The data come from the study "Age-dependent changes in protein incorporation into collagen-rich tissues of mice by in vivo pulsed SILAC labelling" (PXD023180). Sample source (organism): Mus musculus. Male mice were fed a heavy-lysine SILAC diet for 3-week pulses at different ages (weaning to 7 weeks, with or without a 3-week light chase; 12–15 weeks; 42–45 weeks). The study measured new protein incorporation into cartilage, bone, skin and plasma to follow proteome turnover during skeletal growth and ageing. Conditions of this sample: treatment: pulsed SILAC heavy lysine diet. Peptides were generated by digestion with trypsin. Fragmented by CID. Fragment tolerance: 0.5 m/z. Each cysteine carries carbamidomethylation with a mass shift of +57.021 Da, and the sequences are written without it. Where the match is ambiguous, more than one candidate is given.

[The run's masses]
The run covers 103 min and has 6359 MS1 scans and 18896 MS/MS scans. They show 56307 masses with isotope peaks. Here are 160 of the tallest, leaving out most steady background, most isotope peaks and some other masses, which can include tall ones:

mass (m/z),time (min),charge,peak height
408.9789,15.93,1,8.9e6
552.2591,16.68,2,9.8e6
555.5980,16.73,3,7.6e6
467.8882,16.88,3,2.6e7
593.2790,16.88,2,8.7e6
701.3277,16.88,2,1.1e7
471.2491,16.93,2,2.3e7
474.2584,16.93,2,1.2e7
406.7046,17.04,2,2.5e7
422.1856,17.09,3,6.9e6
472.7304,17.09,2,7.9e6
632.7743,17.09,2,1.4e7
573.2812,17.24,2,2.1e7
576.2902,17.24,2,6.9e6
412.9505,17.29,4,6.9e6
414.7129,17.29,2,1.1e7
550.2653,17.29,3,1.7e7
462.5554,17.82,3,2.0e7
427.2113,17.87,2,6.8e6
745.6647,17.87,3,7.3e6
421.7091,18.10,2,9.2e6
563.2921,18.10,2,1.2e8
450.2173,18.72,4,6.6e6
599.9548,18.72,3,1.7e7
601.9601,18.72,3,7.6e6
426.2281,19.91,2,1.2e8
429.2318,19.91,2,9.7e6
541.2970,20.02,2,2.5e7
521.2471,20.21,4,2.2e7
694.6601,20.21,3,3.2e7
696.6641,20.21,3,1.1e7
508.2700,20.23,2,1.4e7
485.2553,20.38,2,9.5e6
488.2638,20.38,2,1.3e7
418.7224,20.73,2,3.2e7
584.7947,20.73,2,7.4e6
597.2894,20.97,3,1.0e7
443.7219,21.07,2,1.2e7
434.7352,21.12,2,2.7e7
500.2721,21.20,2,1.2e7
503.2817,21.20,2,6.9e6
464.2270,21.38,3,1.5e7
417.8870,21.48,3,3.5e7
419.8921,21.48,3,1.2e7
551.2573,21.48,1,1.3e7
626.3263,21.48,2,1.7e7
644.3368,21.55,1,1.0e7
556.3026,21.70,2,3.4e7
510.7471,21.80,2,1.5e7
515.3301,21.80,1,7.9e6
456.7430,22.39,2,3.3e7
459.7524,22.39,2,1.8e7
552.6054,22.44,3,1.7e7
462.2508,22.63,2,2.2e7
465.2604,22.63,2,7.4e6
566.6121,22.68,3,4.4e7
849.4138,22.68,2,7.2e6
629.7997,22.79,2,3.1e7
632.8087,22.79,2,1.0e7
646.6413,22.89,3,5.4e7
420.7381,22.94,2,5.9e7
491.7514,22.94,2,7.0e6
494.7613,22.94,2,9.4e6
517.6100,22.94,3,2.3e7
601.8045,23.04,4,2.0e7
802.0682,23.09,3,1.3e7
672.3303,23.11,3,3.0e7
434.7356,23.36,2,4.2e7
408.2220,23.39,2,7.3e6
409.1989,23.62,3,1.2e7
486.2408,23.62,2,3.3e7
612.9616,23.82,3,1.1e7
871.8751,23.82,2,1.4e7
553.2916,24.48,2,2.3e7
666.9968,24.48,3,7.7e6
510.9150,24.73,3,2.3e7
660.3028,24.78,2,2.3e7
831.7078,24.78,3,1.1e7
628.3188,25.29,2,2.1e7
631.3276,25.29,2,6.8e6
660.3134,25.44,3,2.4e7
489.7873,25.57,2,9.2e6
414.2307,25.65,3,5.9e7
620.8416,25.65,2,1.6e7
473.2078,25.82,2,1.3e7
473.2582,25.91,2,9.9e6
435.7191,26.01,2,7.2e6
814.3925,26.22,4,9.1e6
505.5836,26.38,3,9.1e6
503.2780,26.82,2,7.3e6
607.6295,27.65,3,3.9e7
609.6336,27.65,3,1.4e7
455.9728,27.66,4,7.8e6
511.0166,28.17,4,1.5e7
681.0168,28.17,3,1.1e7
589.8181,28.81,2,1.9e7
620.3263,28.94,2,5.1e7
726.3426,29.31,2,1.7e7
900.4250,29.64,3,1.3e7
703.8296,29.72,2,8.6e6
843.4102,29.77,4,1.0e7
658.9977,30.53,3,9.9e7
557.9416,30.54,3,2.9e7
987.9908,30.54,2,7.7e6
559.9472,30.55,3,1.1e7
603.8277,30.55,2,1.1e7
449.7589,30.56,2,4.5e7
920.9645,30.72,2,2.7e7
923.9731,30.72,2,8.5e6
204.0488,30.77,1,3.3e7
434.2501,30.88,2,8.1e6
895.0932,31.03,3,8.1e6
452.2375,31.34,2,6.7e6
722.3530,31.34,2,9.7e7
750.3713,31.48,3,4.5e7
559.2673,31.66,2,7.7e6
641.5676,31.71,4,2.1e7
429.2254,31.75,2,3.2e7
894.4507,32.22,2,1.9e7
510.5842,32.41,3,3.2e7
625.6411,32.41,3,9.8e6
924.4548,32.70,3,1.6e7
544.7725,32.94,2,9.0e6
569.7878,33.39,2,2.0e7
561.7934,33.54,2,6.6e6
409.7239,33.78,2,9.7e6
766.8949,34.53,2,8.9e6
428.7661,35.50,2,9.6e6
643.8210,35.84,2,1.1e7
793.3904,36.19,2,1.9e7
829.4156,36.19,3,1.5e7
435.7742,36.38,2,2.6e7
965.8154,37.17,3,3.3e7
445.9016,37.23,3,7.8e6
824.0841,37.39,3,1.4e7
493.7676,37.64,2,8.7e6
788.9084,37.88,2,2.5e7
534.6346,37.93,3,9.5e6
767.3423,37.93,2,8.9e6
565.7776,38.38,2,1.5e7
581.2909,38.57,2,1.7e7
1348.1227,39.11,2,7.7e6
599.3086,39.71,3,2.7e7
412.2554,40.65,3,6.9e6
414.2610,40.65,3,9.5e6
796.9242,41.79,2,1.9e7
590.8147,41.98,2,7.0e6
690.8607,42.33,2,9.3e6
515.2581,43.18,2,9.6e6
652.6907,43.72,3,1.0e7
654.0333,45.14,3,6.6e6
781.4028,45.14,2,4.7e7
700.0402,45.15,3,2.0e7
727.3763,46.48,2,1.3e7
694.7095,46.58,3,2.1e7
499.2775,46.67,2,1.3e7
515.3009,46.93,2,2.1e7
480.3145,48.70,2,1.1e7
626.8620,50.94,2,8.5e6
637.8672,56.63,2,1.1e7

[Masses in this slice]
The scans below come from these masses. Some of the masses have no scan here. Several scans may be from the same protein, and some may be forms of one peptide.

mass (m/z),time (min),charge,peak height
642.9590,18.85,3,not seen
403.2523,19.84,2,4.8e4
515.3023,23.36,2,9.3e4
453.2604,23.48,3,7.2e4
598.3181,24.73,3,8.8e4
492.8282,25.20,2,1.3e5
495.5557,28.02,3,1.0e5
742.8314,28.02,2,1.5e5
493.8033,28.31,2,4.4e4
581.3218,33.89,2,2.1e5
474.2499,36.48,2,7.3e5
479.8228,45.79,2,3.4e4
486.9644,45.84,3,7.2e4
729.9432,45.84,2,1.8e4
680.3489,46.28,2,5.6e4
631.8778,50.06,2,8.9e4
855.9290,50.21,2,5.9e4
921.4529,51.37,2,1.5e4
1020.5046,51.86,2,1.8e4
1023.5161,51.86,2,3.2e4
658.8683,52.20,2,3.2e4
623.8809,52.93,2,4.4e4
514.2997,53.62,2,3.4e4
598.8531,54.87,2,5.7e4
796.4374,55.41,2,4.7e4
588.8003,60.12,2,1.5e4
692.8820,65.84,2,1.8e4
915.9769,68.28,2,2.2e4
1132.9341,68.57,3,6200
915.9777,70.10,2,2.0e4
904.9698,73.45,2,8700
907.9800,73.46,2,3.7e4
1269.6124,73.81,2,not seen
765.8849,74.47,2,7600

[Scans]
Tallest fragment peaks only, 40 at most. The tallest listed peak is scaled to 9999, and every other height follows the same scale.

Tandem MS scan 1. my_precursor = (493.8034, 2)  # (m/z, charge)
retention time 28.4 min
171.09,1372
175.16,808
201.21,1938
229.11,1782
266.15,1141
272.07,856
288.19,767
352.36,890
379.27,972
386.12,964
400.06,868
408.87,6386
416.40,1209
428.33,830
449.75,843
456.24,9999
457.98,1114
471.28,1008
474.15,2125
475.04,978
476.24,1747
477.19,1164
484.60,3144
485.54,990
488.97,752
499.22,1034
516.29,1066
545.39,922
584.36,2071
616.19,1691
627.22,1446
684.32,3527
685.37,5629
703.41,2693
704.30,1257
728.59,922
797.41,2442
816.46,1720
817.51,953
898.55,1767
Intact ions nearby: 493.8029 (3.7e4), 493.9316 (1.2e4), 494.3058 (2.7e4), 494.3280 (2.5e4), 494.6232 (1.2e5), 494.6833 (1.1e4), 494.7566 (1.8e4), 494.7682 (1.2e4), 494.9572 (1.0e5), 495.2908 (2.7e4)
Assignments: b2 = 171.09, y1 = 175.16, b3-H2O = 266.15, y2 = 288.19, y6^2 = 352.36, y7^2 = 408.87, y3 = 416.40, parent-H2O^2 = 484.60, y4 = 545.39, y6 = 703.41, y6+i = 704.30, y7 = 816.46, y7+i = 817.51, y8-NH3 = 898.55
Matches:
1. AVLSAEKLR (0.99)

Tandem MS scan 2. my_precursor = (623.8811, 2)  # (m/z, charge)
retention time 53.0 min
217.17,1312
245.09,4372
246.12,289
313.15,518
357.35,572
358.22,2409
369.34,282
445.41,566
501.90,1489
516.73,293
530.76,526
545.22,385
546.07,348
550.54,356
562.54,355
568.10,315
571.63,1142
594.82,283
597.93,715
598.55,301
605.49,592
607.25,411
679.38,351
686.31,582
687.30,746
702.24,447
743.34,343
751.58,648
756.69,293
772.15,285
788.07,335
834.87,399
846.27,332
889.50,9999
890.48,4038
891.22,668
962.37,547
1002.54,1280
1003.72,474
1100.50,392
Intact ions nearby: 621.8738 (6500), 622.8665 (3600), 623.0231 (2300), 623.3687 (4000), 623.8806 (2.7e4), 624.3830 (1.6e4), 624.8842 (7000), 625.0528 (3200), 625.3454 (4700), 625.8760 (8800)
Assignments: a2 = 217.17, b2 = 245.09, b3 = 358.22, y8^2 = 445.41, y9^2 = 501.90, y5 = 545.22, y6 = 679.38, y8 = 889.50, y9 = 1002.54, y9+i = 1003.72, b10 = 1100.50
Matches:
1. IMIPLK(+6)TSPLQ (0.99)

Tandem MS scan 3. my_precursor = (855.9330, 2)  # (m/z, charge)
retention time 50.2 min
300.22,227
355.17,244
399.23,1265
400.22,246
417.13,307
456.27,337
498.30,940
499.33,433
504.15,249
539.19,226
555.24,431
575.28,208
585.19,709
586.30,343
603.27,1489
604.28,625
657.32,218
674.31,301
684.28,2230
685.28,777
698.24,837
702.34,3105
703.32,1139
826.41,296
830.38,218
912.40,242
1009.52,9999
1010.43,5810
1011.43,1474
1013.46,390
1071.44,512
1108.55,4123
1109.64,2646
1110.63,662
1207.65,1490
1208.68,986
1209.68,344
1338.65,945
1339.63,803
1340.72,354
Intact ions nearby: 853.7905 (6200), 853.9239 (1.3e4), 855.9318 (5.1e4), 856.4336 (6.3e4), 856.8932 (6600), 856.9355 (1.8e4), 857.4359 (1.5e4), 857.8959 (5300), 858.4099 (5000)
Assignments: b4-H2O = 355.17, b5 = 504.15, a6 = 575.28, b6-H2O = 585.19, b6-H2O+i = 586.30, b6 = 603.27, a7 = 674.31, b7-H2O = 684.28, y6 = 698.24, b7 = 702.34, b7+i = 703.32, y8 = 912.40, y9 = 1009.52, y9+i = 1010.43, b10 = 1013.46, y10 = 1108.55, y10+i = 1109.64, y11 = 1207.65, y11+i = 1208.68, y12 = 1338.65, y12+i = 1339.63
Matches:
1. GESVMVVPTLSEEEAK(+6) (0.90)

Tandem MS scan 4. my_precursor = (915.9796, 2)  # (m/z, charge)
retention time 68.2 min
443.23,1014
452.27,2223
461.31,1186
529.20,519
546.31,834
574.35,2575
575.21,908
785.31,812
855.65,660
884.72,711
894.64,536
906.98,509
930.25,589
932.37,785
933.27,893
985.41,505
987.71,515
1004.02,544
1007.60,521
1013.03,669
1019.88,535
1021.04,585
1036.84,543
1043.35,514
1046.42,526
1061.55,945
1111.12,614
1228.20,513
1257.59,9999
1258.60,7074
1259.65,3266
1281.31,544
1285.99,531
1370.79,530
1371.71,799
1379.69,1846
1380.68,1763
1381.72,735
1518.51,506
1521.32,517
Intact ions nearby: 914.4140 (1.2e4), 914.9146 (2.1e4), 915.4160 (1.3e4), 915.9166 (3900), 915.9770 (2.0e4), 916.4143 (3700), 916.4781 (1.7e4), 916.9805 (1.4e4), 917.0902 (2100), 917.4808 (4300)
Assignments: b4-H2O = 443.23, y4 = 452.27, b4 = 461.31, a5 = 546.31, b5 = 574.35, b5+i = 575.21, y7 = 785.31, parent-H2O^2 = 906.98, y8 = 932.37, b9 = 1046.42, y9 = 1061.55, y11 = 1257.59, y11+i = 1258.60, y12 = 1370.79, b12 = 1379.69, b12+i = 1380.68
Matches:
1. FALEIPVEFSM(ox)VPMAK(+6) (0.90)

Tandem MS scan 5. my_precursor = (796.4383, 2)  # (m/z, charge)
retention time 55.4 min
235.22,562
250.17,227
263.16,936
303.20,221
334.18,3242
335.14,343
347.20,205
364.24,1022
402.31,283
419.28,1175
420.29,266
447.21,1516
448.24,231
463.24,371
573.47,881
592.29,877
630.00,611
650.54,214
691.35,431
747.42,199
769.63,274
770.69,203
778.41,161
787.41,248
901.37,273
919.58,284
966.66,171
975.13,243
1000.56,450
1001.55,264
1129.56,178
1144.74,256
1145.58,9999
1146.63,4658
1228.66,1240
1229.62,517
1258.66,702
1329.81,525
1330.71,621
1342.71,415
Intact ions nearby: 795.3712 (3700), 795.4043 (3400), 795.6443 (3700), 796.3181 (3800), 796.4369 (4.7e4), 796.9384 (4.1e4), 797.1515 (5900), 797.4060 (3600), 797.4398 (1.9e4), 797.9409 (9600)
Assignments: a2 = 235.22, y2 = 250.17, b2 = 263.16, b3 = 334.18, y3-NH3 = 347.20, y3 = 364.24, a4 = 419.28, b4 = 447.21, b4+i = 448.24, y4 = 463.24, y10^2 = 573.47, y5 = 592.29, y11^2 = 630.00, y6 = 691.35, y8 = 919.58, b9 = 1000.56, b9+i = 1001.55, b10 = 1129.56, y10 = 1145.58, y10+i = 1146.63, b11 = 1228.66, b11+i = 1229.62, y11 = 1258.66, y12 = 1329.81, b12 = 1342.71
Matches:
1. VYALPEDLVEVNPK(+6) (0.99)

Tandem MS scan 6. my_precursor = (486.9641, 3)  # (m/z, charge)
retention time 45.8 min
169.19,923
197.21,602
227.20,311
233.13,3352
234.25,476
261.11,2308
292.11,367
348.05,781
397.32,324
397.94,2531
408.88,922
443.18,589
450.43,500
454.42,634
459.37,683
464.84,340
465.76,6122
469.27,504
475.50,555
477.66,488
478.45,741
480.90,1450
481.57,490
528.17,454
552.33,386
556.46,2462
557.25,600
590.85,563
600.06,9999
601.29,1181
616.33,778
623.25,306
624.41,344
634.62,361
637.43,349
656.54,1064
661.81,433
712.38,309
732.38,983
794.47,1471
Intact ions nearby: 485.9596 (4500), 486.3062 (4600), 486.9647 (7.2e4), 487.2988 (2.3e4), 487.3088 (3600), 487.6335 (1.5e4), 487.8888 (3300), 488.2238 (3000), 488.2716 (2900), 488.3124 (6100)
Assignments: a2 = 233.13, b2 = 261.11, b3 = 348.05, y7^2 = 397.94, y4 = 450.43, y8^2 = 454.42, parent-H2O^3 = 480.90, b5 = 552.33, y10^2 = 556.46, y11^2 = 600.06, y12^2 = 656.54, y7 = 794.47
Matches:
1. M(ox)LSGFIPLK(+6)PTVK(+6) (0.99)

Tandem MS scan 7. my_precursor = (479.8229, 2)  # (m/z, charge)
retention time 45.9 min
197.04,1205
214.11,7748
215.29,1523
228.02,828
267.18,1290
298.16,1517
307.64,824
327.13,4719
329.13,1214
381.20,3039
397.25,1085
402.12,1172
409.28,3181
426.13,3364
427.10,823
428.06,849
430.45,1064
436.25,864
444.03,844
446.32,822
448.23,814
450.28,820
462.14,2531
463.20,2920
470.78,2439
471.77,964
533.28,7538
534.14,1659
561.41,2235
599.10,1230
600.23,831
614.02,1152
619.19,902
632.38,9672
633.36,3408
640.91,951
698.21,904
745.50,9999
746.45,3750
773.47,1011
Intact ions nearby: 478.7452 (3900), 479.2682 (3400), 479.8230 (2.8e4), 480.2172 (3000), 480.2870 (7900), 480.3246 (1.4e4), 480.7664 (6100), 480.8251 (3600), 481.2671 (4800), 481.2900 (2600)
Assignments: b2-NH3 = 197.04, b2 = 214.11, y5^2 = 267.18, b3 = 327.13, b4 = 426.13, b4+i = 427.10, y8^2 = 430.45, y4 = 436.25, parent-H2O^2 = 470.78, y5 = 533.28, y5+i = 534.14, y6 = 632.38, y6+i = 633.36, y7 = 745.50, y7+i = 746.45
Matches:
1. VNIVPVIAK(+6) (0.99)

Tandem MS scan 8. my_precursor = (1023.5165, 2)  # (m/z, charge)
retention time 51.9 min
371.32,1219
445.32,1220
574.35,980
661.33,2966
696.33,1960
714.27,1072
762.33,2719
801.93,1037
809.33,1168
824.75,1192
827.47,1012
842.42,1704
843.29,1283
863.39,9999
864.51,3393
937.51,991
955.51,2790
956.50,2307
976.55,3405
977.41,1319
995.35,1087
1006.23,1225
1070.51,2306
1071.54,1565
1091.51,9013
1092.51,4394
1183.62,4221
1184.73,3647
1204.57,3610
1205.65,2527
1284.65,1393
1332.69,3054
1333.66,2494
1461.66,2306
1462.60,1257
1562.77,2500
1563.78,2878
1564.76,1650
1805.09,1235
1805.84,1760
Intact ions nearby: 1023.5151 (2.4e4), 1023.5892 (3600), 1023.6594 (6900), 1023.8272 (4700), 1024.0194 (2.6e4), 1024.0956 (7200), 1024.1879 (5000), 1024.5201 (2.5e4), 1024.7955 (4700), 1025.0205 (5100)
Assignments: b3 = 371.32, y3 = 445.32, y4 = 574.35, y5 = 661.33, b6-H2O = 696.33, b6 = 714.27, y6 = 762.33, b7 = 842.42, y7 = 863.39, y7+i = 864.51, b8-H2O = 937.51, b8 = 955.51, y8 = 976.55, y8+i = 977.41, b9 = 1070.51, b9+i = 1071.54, y9 = 1091.51, y9+i = 1092.51, b10 = 1183.62, b10+i = 1184.73, y10 = 1204.57, y10+i = 1205.65, b11 = 1284.65, y11 = 1332.69, y11+i = 1333.66, y12 = 1461.66, y12+i = 1462.60, y13 = 1562.77, y13+i = 1563.78
Matches:
1. IQEITEQLDITTSEYEK(+6) (0.99)

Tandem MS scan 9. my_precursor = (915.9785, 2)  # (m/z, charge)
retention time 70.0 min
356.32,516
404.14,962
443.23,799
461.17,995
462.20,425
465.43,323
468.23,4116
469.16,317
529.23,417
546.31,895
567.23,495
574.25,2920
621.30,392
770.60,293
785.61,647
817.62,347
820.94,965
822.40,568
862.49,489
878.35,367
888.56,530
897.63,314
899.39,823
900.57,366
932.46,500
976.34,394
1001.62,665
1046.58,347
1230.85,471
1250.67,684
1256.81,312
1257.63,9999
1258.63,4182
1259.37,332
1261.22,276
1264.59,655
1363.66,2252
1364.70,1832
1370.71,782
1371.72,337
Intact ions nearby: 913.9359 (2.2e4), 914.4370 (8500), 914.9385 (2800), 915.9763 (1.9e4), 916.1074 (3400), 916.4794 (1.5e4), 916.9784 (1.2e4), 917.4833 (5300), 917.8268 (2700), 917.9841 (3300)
The same precursor as scan 4, but 2 min later. A modification may sit on another residue here, which would move the fragments between the two sites. The peaks in common include scan 4's b4, b5, b9, y8, y11 and y12.
Assignments: b4-H2O = 443.23, b4 = 461.17, b4+i = 462.20, y4 = 468.23, y4+i = 469.16, a5 = 546.31, y5 = 567.23, b5 = 574.25, b8 = 899.39, b8+i = 900.57, y8 = 932.46, b9 = 1046.58, y11 = 1257.63, y11+i = 1258.63, b11 = 1264.59, b12 = 1363.66, b12+i = 1364.70, y12 = 1370.71, y12+i = 1371.72
Matches:
1. FALEIPVEFSMVPM(ox)AK(+6) (0.60)
2. FALEIPVEFSMVP(ox)MAK(+6) (0.30)
The peaks do not settle the modification site.

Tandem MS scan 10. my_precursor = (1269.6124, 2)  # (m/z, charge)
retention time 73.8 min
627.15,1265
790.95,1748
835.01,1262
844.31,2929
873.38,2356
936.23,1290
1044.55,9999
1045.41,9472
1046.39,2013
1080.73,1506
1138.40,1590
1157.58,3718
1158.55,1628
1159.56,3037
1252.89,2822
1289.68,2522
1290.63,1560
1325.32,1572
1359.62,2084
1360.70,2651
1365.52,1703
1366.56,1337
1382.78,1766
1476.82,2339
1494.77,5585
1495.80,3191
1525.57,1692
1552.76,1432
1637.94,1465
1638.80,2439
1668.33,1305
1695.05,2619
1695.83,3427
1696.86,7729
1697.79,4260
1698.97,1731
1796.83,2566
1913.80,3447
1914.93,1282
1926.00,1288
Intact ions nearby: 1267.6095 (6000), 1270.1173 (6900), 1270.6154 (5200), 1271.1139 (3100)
Assignments: b8 = 844.31, a9 = 873.38, y9 = 1044.55, y10 = 1157.58, y10+i = 1158.55, y12 = 1359.62, b14-H2O = 1476.82, b14 = 1494.77, b14+i = 1495.80, y14 = 1637.94, a16 = 1638.80, b17-NH3 = 1796.83
Matches:
1. ILQSSSEVGYDAMLGDFVNMVEK(+6) (0.60)

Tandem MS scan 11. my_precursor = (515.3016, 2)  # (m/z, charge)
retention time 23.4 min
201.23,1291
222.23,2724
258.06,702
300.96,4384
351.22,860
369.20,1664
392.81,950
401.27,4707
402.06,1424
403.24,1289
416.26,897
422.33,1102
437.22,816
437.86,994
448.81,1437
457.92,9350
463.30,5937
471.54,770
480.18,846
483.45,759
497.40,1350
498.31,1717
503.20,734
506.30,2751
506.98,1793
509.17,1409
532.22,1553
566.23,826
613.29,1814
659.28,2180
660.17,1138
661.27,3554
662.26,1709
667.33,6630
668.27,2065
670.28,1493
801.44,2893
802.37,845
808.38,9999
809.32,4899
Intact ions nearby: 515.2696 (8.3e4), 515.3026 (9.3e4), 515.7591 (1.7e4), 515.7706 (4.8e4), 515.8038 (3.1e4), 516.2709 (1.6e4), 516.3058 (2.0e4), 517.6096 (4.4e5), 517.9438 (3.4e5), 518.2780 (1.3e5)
Assignments: a2 = 201.23, y7^2 = 401.27, y4 = 437.22, y8^2 = 457.92, parent-H2O^2 = 506.30, y5 = 566.23, y6 = 667.33, y6+i = 668.27, y7 = 801.44, y7+i = 802.37
Matches:
1. DIK(+6)TENGLK(+6) (0.99)

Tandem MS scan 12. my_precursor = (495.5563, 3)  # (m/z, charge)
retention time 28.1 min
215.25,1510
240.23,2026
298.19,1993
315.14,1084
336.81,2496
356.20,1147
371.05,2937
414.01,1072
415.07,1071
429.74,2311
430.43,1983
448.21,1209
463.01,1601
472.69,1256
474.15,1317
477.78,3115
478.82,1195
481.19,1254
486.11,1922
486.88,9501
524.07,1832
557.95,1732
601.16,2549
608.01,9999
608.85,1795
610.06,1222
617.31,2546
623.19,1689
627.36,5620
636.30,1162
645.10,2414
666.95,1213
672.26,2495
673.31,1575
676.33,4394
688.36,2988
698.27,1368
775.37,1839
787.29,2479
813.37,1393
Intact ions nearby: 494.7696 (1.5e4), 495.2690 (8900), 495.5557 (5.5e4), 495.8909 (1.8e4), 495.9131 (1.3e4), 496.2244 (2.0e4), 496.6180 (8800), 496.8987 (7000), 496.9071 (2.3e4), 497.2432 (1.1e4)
Assignments: y2 = 240.23, b7^2 = 336.81, y3 = 371.05, b9^2 = 429.74, y5-H2O = 481.19, b12^2 = 557.95, b6 = 601.16, b13^2 = 623.19, y6 = 627.36, b14^2 = 666.95, b7 = 672.26, y7 = 698.27, b8 = 787.29, y8 = 813.37
Matches:
1. HSGDFGADAQGAMSK(+6) (0.99)

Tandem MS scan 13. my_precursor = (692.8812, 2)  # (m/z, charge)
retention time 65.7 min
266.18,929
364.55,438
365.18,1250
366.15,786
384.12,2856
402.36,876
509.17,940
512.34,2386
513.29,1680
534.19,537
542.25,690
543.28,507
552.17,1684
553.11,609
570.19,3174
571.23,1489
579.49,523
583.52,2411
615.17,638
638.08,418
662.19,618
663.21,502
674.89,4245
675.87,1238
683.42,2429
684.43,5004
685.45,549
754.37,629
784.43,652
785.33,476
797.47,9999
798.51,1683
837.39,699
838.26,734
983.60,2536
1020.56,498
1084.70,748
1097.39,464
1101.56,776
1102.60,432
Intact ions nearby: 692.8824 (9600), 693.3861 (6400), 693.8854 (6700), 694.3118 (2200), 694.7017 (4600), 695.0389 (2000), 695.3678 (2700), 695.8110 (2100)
Assignments: y2 = 266.18, y3 = 365.18, b4-H2O = 384.12, y4 = 512.34, b5-H2O = 570.19, y5 = 583.52, y6 = 684.43, y6+i = 685.45, b7-H2O = 784.43, y7 = 797.47, y7+i = 798.51, y8 = 983.60, b9 = 1020.56, y9 = 1084.70, b10-H2O = 1101.56
Matches:
1. EGNTWLTAFVLK(+6) (0.99)

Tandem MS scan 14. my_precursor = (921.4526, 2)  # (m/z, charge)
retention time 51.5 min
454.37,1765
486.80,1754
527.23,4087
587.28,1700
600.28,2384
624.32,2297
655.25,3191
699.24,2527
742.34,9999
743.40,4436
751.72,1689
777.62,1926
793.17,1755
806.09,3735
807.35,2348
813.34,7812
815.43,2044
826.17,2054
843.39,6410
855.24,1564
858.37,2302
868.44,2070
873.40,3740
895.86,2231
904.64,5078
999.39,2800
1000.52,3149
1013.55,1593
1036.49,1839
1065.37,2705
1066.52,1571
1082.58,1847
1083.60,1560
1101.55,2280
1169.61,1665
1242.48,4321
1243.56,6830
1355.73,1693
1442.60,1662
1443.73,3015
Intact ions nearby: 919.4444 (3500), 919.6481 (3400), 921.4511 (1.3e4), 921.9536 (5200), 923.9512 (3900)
Assignments: y5 = 527.23, b6 = 600.28, y6 = 655.25, y7 = 742.34, y7+i = 743.40, y8 = 813.34, b8 = 843.39, y9 = 999.39, y11 = 1242.48, y12 = 1355.73, y13 = 1442.60
Matches:
1. SALQSINEWASQTTDGK(+6) (0.99)

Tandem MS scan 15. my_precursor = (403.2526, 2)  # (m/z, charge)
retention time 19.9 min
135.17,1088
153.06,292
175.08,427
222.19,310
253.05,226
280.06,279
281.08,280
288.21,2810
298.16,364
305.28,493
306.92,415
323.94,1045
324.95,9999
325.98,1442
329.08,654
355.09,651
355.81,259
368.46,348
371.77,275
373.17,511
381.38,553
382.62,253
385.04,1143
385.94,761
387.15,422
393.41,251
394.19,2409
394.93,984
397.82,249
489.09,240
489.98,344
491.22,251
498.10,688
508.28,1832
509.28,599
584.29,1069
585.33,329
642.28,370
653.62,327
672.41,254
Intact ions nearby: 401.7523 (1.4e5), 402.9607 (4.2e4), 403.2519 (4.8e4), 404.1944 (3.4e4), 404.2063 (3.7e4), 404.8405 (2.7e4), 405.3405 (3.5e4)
Assignments: y1-H2O = 135.17, y1 = 153.06, b2-H2O = 280.06, b2 = 298.16, y5 = 508.28, y5+i = 509.28, y6 = 642.28
Matches:
1. YK(+6)NIGAK(+6) (0.99)

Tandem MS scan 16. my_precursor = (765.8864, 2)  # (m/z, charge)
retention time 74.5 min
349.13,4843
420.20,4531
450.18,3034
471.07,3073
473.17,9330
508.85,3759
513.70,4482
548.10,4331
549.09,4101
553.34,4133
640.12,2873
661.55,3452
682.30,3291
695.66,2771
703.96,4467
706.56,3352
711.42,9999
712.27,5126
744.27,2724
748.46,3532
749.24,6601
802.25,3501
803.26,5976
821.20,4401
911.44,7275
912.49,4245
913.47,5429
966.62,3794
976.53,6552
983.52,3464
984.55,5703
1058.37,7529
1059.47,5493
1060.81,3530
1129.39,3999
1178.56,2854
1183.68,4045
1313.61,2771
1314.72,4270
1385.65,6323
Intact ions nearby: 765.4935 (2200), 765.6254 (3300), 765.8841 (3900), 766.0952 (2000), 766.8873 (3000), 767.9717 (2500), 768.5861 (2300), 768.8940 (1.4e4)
Assignments: y3 = 349.13, y4 = 420.20, b5 = 473.17, y5 = 548.10, y6 = 711.42, y6+i = 712.27, y8 = 911.44, y8+i = 912.49, b9 = 983.52, y9 = 1058.37, y9+i = 1059.47, y10 = 1129.39, b12 = 1313.61
Matches:
1. (carb)-STGLAFSLYQAMAK (0.65)

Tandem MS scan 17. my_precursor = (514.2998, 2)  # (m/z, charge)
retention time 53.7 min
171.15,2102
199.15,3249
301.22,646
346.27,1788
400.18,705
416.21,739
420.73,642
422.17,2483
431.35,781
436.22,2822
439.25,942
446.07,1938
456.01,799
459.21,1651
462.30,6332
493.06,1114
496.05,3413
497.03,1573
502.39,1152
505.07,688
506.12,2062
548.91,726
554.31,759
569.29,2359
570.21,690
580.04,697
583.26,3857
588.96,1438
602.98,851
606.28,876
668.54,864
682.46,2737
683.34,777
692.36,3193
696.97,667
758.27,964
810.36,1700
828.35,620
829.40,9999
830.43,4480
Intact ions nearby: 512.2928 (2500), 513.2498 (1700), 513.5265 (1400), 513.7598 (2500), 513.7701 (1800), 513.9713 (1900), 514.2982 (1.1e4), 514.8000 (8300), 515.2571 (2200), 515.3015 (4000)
Assignments: a2 = 171.15, b2 = 199.15, b3 = 346.27, y4 = 422.17, a4 = 431.35, b4 = 459.21, y5 = 569.29, y5+i = 570.21, b5 = 606.28, y6 = 682.46, y6+i = 683.34, y7 = 829.40, y7+i = 830.43
Matches:
1. VVFIFGPDK(+6) (0.99)

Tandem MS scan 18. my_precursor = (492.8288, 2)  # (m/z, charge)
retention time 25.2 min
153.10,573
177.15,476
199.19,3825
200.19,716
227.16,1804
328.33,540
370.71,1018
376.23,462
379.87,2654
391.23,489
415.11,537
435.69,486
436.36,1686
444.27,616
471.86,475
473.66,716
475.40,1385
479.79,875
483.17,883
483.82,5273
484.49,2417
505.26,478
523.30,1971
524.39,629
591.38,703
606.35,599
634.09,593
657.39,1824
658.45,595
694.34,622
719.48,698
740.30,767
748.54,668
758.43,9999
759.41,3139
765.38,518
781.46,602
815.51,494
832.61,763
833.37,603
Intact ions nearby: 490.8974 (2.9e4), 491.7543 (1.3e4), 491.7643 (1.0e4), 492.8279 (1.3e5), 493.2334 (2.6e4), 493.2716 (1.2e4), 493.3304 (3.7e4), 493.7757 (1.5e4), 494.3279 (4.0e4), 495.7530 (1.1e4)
Assignments: y1 = 153.10, a2 = 199.19, b2 = 227.16, b3 = 328.33, y6-H2O^2 = 370.71, y3-H2O = 376.23, y6^2 = 379.87, y7^2 = 436.36, b4-H2O = 444.27, parent-H2O^2 = 483.82, y4-H2O = 505.26, y4 = 523.30, y4+i = 524.39, b5 = 591.38, y5 = 657.39, y5+i = 658.45, b6 = 719.48, y6 = 758.43, y6+i = 759.41, b7-NH3 = 815.51, b7 = 832.61
Matches:
1. LLTK(+6)EQLK(+6) (0.99)

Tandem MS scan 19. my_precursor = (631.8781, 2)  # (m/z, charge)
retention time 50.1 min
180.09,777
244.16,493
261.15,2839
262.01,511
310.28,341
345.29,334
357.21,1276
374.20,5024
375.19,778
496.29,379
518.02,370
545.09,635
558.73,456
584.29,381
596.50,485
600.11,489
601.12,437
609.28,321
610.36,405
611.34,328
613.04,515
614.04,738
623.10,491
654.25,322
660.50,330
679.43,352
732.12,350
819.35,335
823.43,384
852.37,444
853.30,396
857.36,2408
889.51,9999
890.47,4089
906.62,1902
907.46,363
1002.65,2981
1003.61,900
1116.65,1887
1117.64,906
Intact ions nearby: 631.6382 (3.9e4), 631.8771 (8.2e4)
Relative to scan 2, this peptide measures about 15.99 Da heavier. Shared peaks include scan 2's y6, y8 and y9. Shifted by that mass: that scan's b2 to 261.15, b3 to 374.20, b10 to 1116.65.
Assignments: b2 = 261.15, y3 = 357.21, b3 = 374.20, b3+i = 375.19, b5 = 584.29, y6 = 679.43, y8 = 889.51, y8+i = 890.47, b8 = 906.62, b8+i = 907.46, y9 = 1002.65, b9 = 1003.61, b10 = 1116.65, b10+i = 1117.64
Matches:
1. IM(ox)IPLK(+6)TSPLQ (0.99)

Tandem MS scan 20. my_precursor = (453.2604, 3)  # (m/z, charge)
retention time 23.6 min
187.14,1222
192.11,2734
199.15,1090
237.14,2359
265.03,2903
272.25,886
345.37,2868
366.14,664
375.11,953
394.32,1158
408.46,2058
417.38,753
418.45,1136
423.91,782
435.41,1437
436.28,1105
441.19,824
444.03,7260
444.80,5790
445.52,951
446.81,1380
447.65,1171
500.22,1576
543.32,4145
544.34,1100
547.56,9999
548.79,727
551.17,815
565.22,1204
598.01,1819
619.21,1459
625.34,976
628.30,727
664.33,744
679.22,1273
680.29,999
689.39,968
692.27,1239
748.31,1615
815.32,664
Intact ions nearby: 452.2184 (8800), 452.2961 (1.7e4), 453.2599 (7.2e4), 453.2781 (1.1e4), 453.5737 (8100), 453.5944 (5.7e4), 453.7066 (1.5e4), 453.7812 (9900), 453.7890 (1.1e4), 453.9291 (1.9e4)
Assignments: a2 = 237.14, b2 = 265.03, y5^2 = 272.25, b7^2 = 408.46, y5 = 543.32, y5+i = 544.34, y10^2 = 547.56, y11^2 = 598.01, b5 = 619.21, b7 = 815.32
Matches:
1. YTYGK(+6)PVPGHVK(+6) (0.50)

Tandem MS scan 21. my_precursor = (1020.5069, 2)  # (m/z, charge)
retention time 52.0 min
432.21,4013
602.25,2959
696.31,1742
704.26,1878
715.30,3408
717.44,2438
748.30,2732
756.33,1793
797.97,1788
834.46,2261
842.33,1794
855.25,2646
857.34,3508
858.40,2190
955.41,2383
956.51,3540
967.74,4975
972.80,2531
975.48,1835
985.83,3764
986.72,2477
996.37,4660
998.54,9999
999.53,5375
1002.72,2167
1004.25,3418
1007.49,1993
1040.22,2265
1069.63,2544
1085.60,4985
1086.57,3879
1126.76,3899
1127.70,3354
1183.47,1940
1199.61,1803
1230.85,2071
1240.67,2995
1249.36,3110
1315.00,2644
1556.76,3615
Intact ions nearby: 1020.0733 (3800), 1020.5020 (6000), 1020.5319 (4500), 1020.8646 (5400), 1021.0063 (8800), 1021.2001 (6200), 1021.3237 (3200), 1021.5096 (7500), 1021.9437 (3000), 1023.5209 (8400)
Against scan 8, this peptide measures about 6.02 Da lighter. Recurring here: scan 8's b7, b8 and b10. Moved by the same mass: scan 8's y6 to 756.33, y7 to 857.34, y9 to 1085.60, y13 to 1556.76.
Assignments: b6-H2O = 696.31, y6 = 756.33, b7 = 842.33, y7 = 857.34, y7+i = 858.40, b8 = 955.41, y9 = 1085.60, y9+i = 1086.57, b10 = 1183.47, y13 = 1556.76
Matches:
1. IQEITEQLDITTSEYEK (0.90)

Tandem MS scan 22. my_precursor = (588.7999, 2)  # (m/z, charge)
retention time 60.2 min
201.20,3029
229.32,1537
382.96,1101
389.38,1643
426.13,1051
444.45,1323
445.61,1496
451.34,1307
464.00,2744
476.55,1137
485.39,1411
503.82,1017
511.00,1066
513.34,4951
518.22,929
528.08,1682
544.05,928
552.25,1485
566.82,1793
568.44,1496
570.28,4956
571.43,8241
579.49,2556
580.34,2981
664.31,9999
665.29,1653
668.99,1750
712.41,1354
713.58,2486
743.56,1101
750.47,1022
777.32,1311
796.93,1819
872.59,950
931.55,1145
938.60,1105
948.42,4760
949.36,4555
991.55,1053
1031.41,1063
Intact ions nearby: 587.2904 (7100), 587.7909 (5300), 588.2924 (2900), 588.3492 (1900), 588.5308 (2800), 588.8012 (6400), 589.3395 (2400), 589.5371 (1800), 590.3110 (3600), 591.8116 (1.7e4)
Assignments: a2 = 201.20, b2 = 229.32, b4-NH3 = 382.96, y7^2 = 389.38, y4 = 464.00, b5 = 513.34, y6 = 664.31, y6+i = 665.29, y7 = 777.32, y9 = 948.42
Matches:
1. DIGNIISDAMK (0.90)

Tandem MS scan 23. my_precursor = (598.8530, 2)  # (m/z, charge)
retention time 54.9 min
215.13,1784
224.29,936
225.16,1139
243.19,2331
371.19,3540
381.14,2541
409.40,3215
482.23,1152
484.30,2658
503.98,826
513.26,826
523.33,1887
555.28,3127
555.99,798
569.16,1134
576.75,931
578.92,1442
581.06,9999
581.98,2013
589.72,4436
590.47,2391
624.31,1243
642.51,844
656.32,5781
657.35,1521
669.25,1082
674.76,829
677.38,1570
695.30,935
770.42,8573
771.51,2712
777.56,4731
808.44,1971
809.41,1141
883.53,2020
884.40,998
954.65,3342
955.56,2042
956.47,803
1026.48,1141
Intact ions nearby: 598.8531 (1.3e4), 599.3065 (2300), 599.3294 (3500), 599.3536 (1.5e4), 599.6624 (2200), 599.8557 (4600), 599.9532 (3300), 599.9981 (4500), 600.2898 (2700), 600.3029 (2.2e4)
Assignments: a2 = 215.13, y2 = 224.29, b2-H2O = 225.16, b2 = 243.19, y3 = 371.19, y4 = 484.30, a5 = 513.26, b5-H2O = 523.33, y5 = 555.28, parent-H2O^2 = 589.72, b6-H2O = 624.31, y6 = 656.32, y6+i = 657.35, b7-H2O = 695.30, y7 = 770.42, y7+i = 771.51, b8-H2O = 808.44, y8 = 883.53, y8+i = 884.40, y9 = 954.65, y9+i = 955.56, b10-H2O = 1026.48
Matches:
1. ELALNTALFAK(+6) (0.99)

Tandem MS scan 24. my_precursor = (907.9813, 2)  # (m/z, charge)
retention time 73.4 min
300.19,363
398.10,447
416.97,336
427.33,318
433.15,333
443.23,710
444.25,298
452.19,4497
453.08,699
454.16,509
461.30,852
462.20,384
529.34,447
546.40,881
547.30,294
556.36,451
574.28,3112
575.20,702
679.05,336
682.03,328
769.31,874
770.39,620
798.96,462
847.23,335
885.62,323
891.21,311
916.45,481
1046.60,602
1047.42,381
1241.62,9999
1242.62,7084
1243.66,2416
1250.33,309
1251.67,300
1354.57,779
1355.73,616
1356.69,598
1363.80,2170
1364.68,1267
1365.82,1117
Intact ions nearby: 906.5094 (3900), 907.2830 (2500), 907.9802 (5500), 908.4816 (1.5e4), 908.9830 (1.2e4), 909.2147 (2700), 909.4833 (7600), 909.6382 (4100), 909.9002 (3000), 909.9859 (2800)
Relative to scan 4, the neutral mass is about 16.00 Da lighter. Shared peaks include that scan's b4, b5, b9 and y4. Shifted by that mass: that scan's b12 to 1363.80, y7 to 769.31, y8 to 916.45, y11 to 1241.62, y12 to 1354.57.
Assignments: a4 = 433.15, b4-H2O = 443.23, y4 = 452.19, y4+i = 453.08, b4 = 461.30, a5 = 546.40, b5-H2O = 556.36, b5 = 574.28, b5+i = 575.20, y7 = 769.31, y14^2 = 798.96, y8 = 916.45, b9 = 1046.60, b9+i = 1047.42, y11 = 1241.62, y11+i = 1242.62, y12 = 1354.57, y12+i = 1355.73, b12 = 1363.80, b12+i = 1364.68
Matches:
1. FALEIPVEFSMVPMAK(+6) (0.99)

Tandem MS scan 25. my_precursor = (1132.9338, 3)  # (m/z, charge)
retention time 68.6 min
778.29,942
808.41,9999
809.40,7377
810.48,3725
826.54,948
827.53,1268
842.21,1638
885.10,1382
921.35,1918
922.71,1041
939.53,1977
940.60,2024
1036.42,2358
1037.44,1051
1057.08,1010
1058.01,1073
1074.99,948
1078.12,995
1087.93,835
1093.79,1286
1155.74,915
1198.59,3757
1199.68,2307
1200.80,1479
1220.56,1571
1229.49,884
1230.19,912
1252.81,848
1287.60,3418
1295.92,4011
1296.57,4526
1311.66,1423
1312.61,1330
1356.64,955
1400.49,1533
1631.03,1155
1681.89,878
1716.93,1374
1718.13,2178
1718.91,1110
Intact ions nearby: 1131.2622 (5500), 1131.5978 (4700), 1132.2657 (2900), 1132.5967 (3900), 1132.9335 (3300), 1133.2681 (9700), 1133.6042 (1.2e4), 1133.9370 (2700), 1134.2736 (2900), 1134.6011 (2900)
Assignments: y7 = 808.41, b8 = 826.54, y15^2 = 885.10, y8 = 921.35, b9 = 939.53, y10 = 1198.59, y10+i = 1199.68, y21^2 or b22-H2O^2 = 1229.49, y11 = 1311.66, y11+i = 1312.61, y14 = 1681.89
Matches:
1. AVDQSVLLLK(+6)PESELSPSWIYNLPGMQQNK(+6) (0.90)

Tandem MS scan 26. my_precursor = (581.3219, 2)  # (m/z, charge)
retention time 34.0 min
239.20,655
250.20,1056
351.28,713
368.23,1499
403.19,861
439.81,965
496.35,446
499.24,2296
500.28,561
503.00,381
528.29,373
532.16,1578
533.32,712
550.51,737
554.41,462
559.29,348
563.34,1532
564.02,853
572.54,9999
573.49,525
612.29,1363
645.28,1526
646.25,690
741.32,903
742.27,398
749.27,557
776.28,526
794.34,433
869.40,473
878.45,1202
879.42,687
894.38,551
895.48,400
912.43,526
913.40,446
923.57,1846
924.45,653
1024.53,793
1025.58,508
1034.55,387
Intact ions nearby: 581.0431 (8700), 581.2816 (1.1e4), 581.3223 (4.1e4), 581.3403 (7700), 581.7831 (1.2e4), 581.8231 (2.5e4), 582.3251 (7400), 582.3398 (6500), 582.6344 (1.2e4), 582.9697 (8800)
Assignments: b2 = 239.20, y2 = 250.20, y3 = 351.28, y5 = 563.34, parent-H2O^2 = 572.54, b8-H2O = 894.38, b8-H2O+i = 895.48, b8 = 912.43, y8 = 923.57, y8+i = 924.45, y9 = 1024.53, y9+i = 1025.58
Matches:
1. HTSSWLVTPK(+6) (0.99)

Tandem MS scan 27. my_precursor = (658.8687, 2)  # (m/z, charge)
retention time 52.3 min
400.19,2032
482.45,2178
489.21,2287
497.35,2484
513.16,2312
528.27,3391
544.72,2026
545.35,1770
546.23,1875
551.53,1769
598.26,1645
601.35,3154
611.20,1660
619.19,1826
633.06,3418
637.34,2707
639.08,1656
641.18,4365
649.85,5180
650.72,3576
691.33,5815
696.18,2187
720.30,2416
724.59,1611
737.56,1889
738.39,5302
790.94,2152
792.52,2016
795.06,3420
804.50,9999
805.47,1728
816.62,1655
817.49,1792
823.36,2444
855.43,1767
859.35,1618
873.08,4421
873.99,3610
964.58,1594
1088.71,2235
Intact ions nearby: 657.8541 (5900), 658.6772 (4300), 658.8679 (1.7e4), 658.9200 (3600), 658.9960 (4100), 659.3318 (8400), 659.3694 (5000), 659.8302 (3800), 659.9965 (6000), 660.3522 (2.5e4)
Against scan 22, the neutral mass is about 140.14 Da heavier. The peaks in common include scan 22's b5. Moved by the same mass: that scan's y6 to 804.50 (y7 here), y9 to 1088.71 (y10 here).
Assignments: b4 = 400.19, y4 = 489.21, b5 = 513.16, y10^2 = 544.72, y11^2 = 601.35, parent-H2O^2 = 649.85, y6 = 691.33, y7 = 804.50, y7+i = 805.47, y10 = 1088.71
Matches:
1. DIGNIISDAMK(+6)K(+6) (0.99)

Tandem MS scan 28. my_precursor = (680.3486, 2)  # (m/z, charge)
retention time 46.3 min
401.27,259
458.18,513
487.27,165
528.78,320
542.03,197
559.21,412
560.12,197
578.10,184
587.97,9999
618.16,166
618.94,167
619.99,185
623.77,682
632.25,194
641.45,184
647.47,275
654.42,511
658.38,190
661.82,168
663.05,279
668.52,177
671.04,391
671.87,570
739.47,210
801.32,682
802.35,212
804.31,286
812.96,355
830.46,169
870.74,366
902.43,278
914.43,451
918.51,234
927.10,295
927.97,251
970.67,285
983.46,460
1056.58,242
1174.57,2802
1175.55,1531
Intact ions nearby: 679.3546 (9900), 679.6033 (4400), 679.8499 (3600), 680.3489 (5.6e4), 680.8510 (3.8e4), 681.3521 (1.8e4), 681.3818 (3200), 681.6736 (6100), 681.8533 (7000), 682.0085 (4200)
Assignments: y4 = 458.18, b5 = 559.21, b5+i = 560.12, y10^2 = 587.97, y7 = 801.32, y7+i = 802.35, b8 = 902.43, y8 = 914.43, y10 = 1174.57, y10+i = 1175.55
Matches:
1. GQPYIDEVGTFK(+6) (0.85)

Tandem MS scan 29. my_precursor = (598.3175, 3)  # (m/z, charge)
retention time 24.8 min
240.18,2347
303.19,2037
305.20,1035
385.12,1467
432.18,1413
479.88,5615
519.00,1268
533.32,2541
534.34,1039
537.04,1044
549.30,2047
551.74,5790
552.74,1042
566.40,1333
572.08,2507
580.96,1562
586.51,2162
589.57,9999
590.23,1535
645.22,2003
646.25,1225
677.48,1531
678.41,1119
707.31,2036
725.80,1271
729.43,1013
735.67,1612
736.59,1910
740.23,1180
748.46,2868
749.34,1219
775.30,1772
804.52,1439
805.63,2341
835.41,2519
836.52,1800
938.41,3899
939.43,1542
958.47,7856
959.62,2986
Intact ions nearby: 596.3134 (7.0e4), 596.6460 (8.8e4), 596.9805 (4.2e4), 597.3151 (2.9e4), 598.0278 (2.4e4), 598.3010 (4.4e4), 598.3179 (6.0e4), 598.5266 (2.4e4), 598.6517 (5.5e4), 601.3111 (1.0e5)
Assignments: b3-H2O = 305.20, y9^2 = 479.88, y5 = 549.30, y6 = 677.48, b7 = 707.31, y7 = 748.46, y7+i = 749.34, y15^2 = 804.52, b8 = 835.41, y9 = 958.47, y9+i = 959.62
Matches:
1. GQHAAEIQPLAQSHATK(+6) (0.90)

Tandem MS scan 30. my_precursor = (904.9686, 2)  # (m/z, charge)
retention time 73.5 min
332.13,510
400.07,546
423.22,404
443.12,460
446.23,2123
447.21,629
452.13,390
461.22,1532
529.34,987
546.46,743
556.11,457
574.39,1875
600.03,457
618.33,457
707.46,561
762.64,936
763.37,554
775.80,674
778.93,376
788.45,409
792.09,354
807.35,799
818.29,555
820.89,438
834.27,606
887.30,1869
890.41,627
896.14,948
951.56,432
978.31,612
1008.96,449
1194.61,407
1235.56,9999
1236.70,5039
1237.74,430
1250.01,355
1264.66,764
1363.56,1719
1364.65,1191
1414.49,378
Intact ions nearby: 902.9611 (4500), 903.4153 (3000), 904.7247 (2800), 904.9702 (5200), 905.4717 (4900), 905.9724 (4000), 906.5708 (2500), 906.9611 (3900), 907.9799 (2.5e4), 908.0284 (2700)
Against scan 24, the neutral mass is about 6.03 Da lighter. Shared peaks include that scan's b4, b5 and b12. Shifted by that mass: that scan's y4 to 446.23, y7 to 763.37, y11 to 1235.56.
Assignments: b4-H2O = 443.12, y4 = 446.23, y4+i = 447.21, b4 = 461.22, a5 = 546.46, b5 = 574.39, y11^2 = 618.33, y7 = 763.37, parent-H2O^2 = 896.14, y11 = 1235.56, y11+i = 1236.70, b11 = 1264.66, b12 = 1363.56, b12+i = 1364.65
Matches:
1. FALEIPVEFSMVPMAK (0.90)

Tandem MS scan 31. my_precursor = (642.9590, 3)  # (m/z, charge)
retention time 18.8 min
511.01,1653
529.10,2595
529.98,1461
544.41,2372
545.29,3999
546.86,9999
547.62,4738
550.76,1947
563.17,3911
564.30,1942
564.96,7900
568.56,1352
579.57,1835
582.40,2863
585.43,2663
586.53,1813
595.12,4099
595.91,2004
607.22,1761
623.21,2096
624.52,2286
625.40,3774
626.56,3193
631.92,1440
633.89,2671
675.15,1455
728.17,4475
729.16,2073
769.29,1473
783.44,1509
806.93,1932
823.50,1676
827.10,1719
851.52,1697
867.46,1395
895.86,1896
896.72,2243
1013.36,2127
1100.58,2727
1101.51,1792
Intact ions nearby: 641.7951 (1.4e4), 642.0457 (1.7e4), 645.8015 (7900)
Assignments: y11^2 = 550.76, y6 = 675.15, b9 = 728.17, b9+i = 729.16, y18^2 = 823.50, b10 = 827.10, y20^2 = 895.86, y10 = 1013.36, y11 = 1100.58, y11+i = 1101.51
Matches:
1. HGSSSGGSAVSGSGHSNTYGK(+6) (0.75)

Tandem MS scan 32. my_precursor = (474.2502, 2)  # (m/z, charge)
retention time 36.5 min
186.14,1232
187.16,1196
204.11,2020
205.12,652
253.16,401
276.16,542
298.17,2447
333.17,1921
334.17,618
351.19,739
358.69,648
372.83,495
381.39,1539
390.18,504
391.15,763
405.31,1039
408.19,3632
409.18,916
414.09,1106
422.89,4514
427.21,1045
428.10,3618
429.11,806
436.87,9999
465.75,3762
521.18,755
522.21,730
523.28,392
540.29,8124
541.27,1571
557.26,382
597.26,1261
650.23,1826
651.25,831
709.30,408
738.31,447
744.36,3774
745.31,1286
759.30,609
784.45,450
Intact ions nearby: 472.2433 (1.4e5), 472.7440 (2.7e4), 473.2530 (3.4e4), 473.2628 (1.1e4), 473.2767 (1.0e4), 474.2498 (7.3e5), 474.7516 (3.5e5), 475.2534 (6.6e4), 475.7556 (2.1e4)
Assignments: y2-H2O = 186.14, y2 = 204.11, b2 = 298.17, y3-H2O = 333.17, y3 = 351.19, y4-H2O = 390.18, y4-NH3 = 391.15, y4 = 408.19, b3 = 427.21, b7^2 = 436.87, y5 = 521.18, b4 = 540.29, b4+i = 541.27, b5 = 597.26, y6 = 650.23, y6+i = 651.25, b6 = 744.36, b6+i = 745.31, y7 = 784.45
Matches:
1. YK(+6)ELGFQG (0.99)

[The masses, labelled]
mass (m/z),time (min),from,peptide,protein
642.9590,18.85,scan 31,HGSSSGGSAVSGSGHSNTYGK(+6) (uncertain),"Hrnr, if the peptide is right"
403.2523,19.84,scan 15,YK(+6)NIGAK(+6),Hspd1
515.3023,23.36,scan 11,DIK(+6)TENGLK(+6),Mug1 (or a close relative)
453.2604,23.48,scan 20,YTYGK(+6)PVPGHVK(+6) (only a guess),"Mug1, if the peptide is right"
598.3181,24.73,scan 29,GQHAAEIQPLAQSHATK(+6),Mb
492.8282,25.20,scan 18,LLTK(+6)EQLK(+6),Serpinh1
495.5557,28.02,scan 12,HSGDFGADAQGAMSK(+6),Mb
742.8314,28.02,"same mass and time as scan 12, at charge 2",HSGDFGADAQGAMSK(+6),Mb
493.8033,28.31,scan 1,AVLSAEKLR,Serpinh1
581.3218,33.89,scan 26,HTSSWLVTPK(+6),Mug1 (or a close relative)
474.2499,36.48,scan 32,YK(+6)ELGFQG,Mb
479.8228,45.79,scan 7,VNIVPVIAK(+6),Septin2 (or a close relative)
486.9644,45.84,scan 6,M(ox)LSGFIPLK(+6)PTVK(+6),Mug1 (or a close relative)
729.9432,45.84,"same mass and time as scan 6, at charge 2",M(ox)LSGFIPLK(+6)PTVK(+6),Mug1 (or a close relative)
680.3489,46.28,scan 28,GQPYIDEVGTFK(+6),Mpz
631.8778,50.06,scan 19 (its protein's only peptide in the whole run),IM(ox)IPLK(+6)TSPLQ,Nipsnap2 (rests on one peptide)
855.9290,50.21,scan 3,GESVMVVPTLSEEEAK(+6),Prdx6
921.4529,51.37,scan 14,SALQSINEWASQTTDGK(+6),Serpinh1
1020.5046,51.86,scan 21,IQEITEQLDITTSEYEK,Hspd1
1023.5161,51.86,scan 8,IQEITEQLDITTSEYEK(+6),Hspd1
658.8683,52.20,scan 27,DIGNIISDAMK(+6)K(+6),Hspd1
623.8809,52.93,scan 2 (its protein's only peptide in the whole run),IMIPLK(+6)TSPLQ,Nipsnap2 (rests on one peptide)
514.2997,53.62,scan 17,VVFIFGPDK(+6),Prdx6
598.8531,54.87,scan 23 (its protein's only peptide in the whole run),ELALNTALFAK(+6),Snx1 (rests on one peptide)
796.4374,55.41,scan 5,VYALPEDLVEVNPK(+6),Lcp1
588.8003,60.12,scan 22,DIGNIISDAMK,Hspd1
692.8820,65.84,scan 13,EGNTWLTAFVLK(+6),Mug1 (or a close relative)
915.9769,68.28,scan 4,FALEIPVEFSM(ox)VPMAK(+6),Mug1
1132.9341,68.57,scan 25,AVDQSVLLLK(+6)PESELSPSWIYNLPGMQQNK(+6),Mug1
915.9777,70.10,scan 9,FALEIPVEFSMVPM(ox)AK(+6) (site uncertain),Mug1
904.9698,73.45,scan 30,FALEIPVEFSMVPMAK,Mug1
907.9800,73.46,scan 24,FALEIPVEFSMVPMAK(+6),Mug1
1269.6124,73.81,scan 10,ILQSSSEVGYDAMLGDFVNMVEK(+6) (uncertain),"Hspd1, if the peptide is right"
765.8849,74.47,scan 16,(carb)-STGLAFSLYQAMAK (uncertain),"Serpinh1, if the peptide is right"

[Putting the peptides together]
- Scans 1, 14 and 18: 3 peptides of Serpin H1 (Serpinh1, P19324). These scans cover residues 94-102, 167-183 and 283-290 of its 417 residues. Scan 16 may belong here too.
- Scans 3 and 17: 2 peptides of Peroxiredoxin-6 (Prdx6, O08709). These scans cover residues 133-141 and 184-199 of its 224 residues.
- Scans 4, 6, 9, 11, 13, 24, 25, 26 and 30: 6 peptides of Murinoglobulin-1 (Mug1, P28665). These scans cover residues 180-188, 516-531, 591-620, 856-865, 1038-1049 and 1387-1399 of its 1476 residues. 4 of the peptides could also come from a close relative. Scan 20 may belong here too.
- Scans 8, 15, 21, 22 and 27: 4 peptides of 60 kDa heat shock protein, mitochondrial (Hspd1, P63038). These scans cover residues 90-96, 181-192 and 371-387 of its 573 residues. Scan 10 may belong here too.
- Scans 12, 29 and 32: 3 peptides of Myoglobin (Mb, P04247). These scans cover residues 81-97, 120-134 and 147-154 of its 154 residues.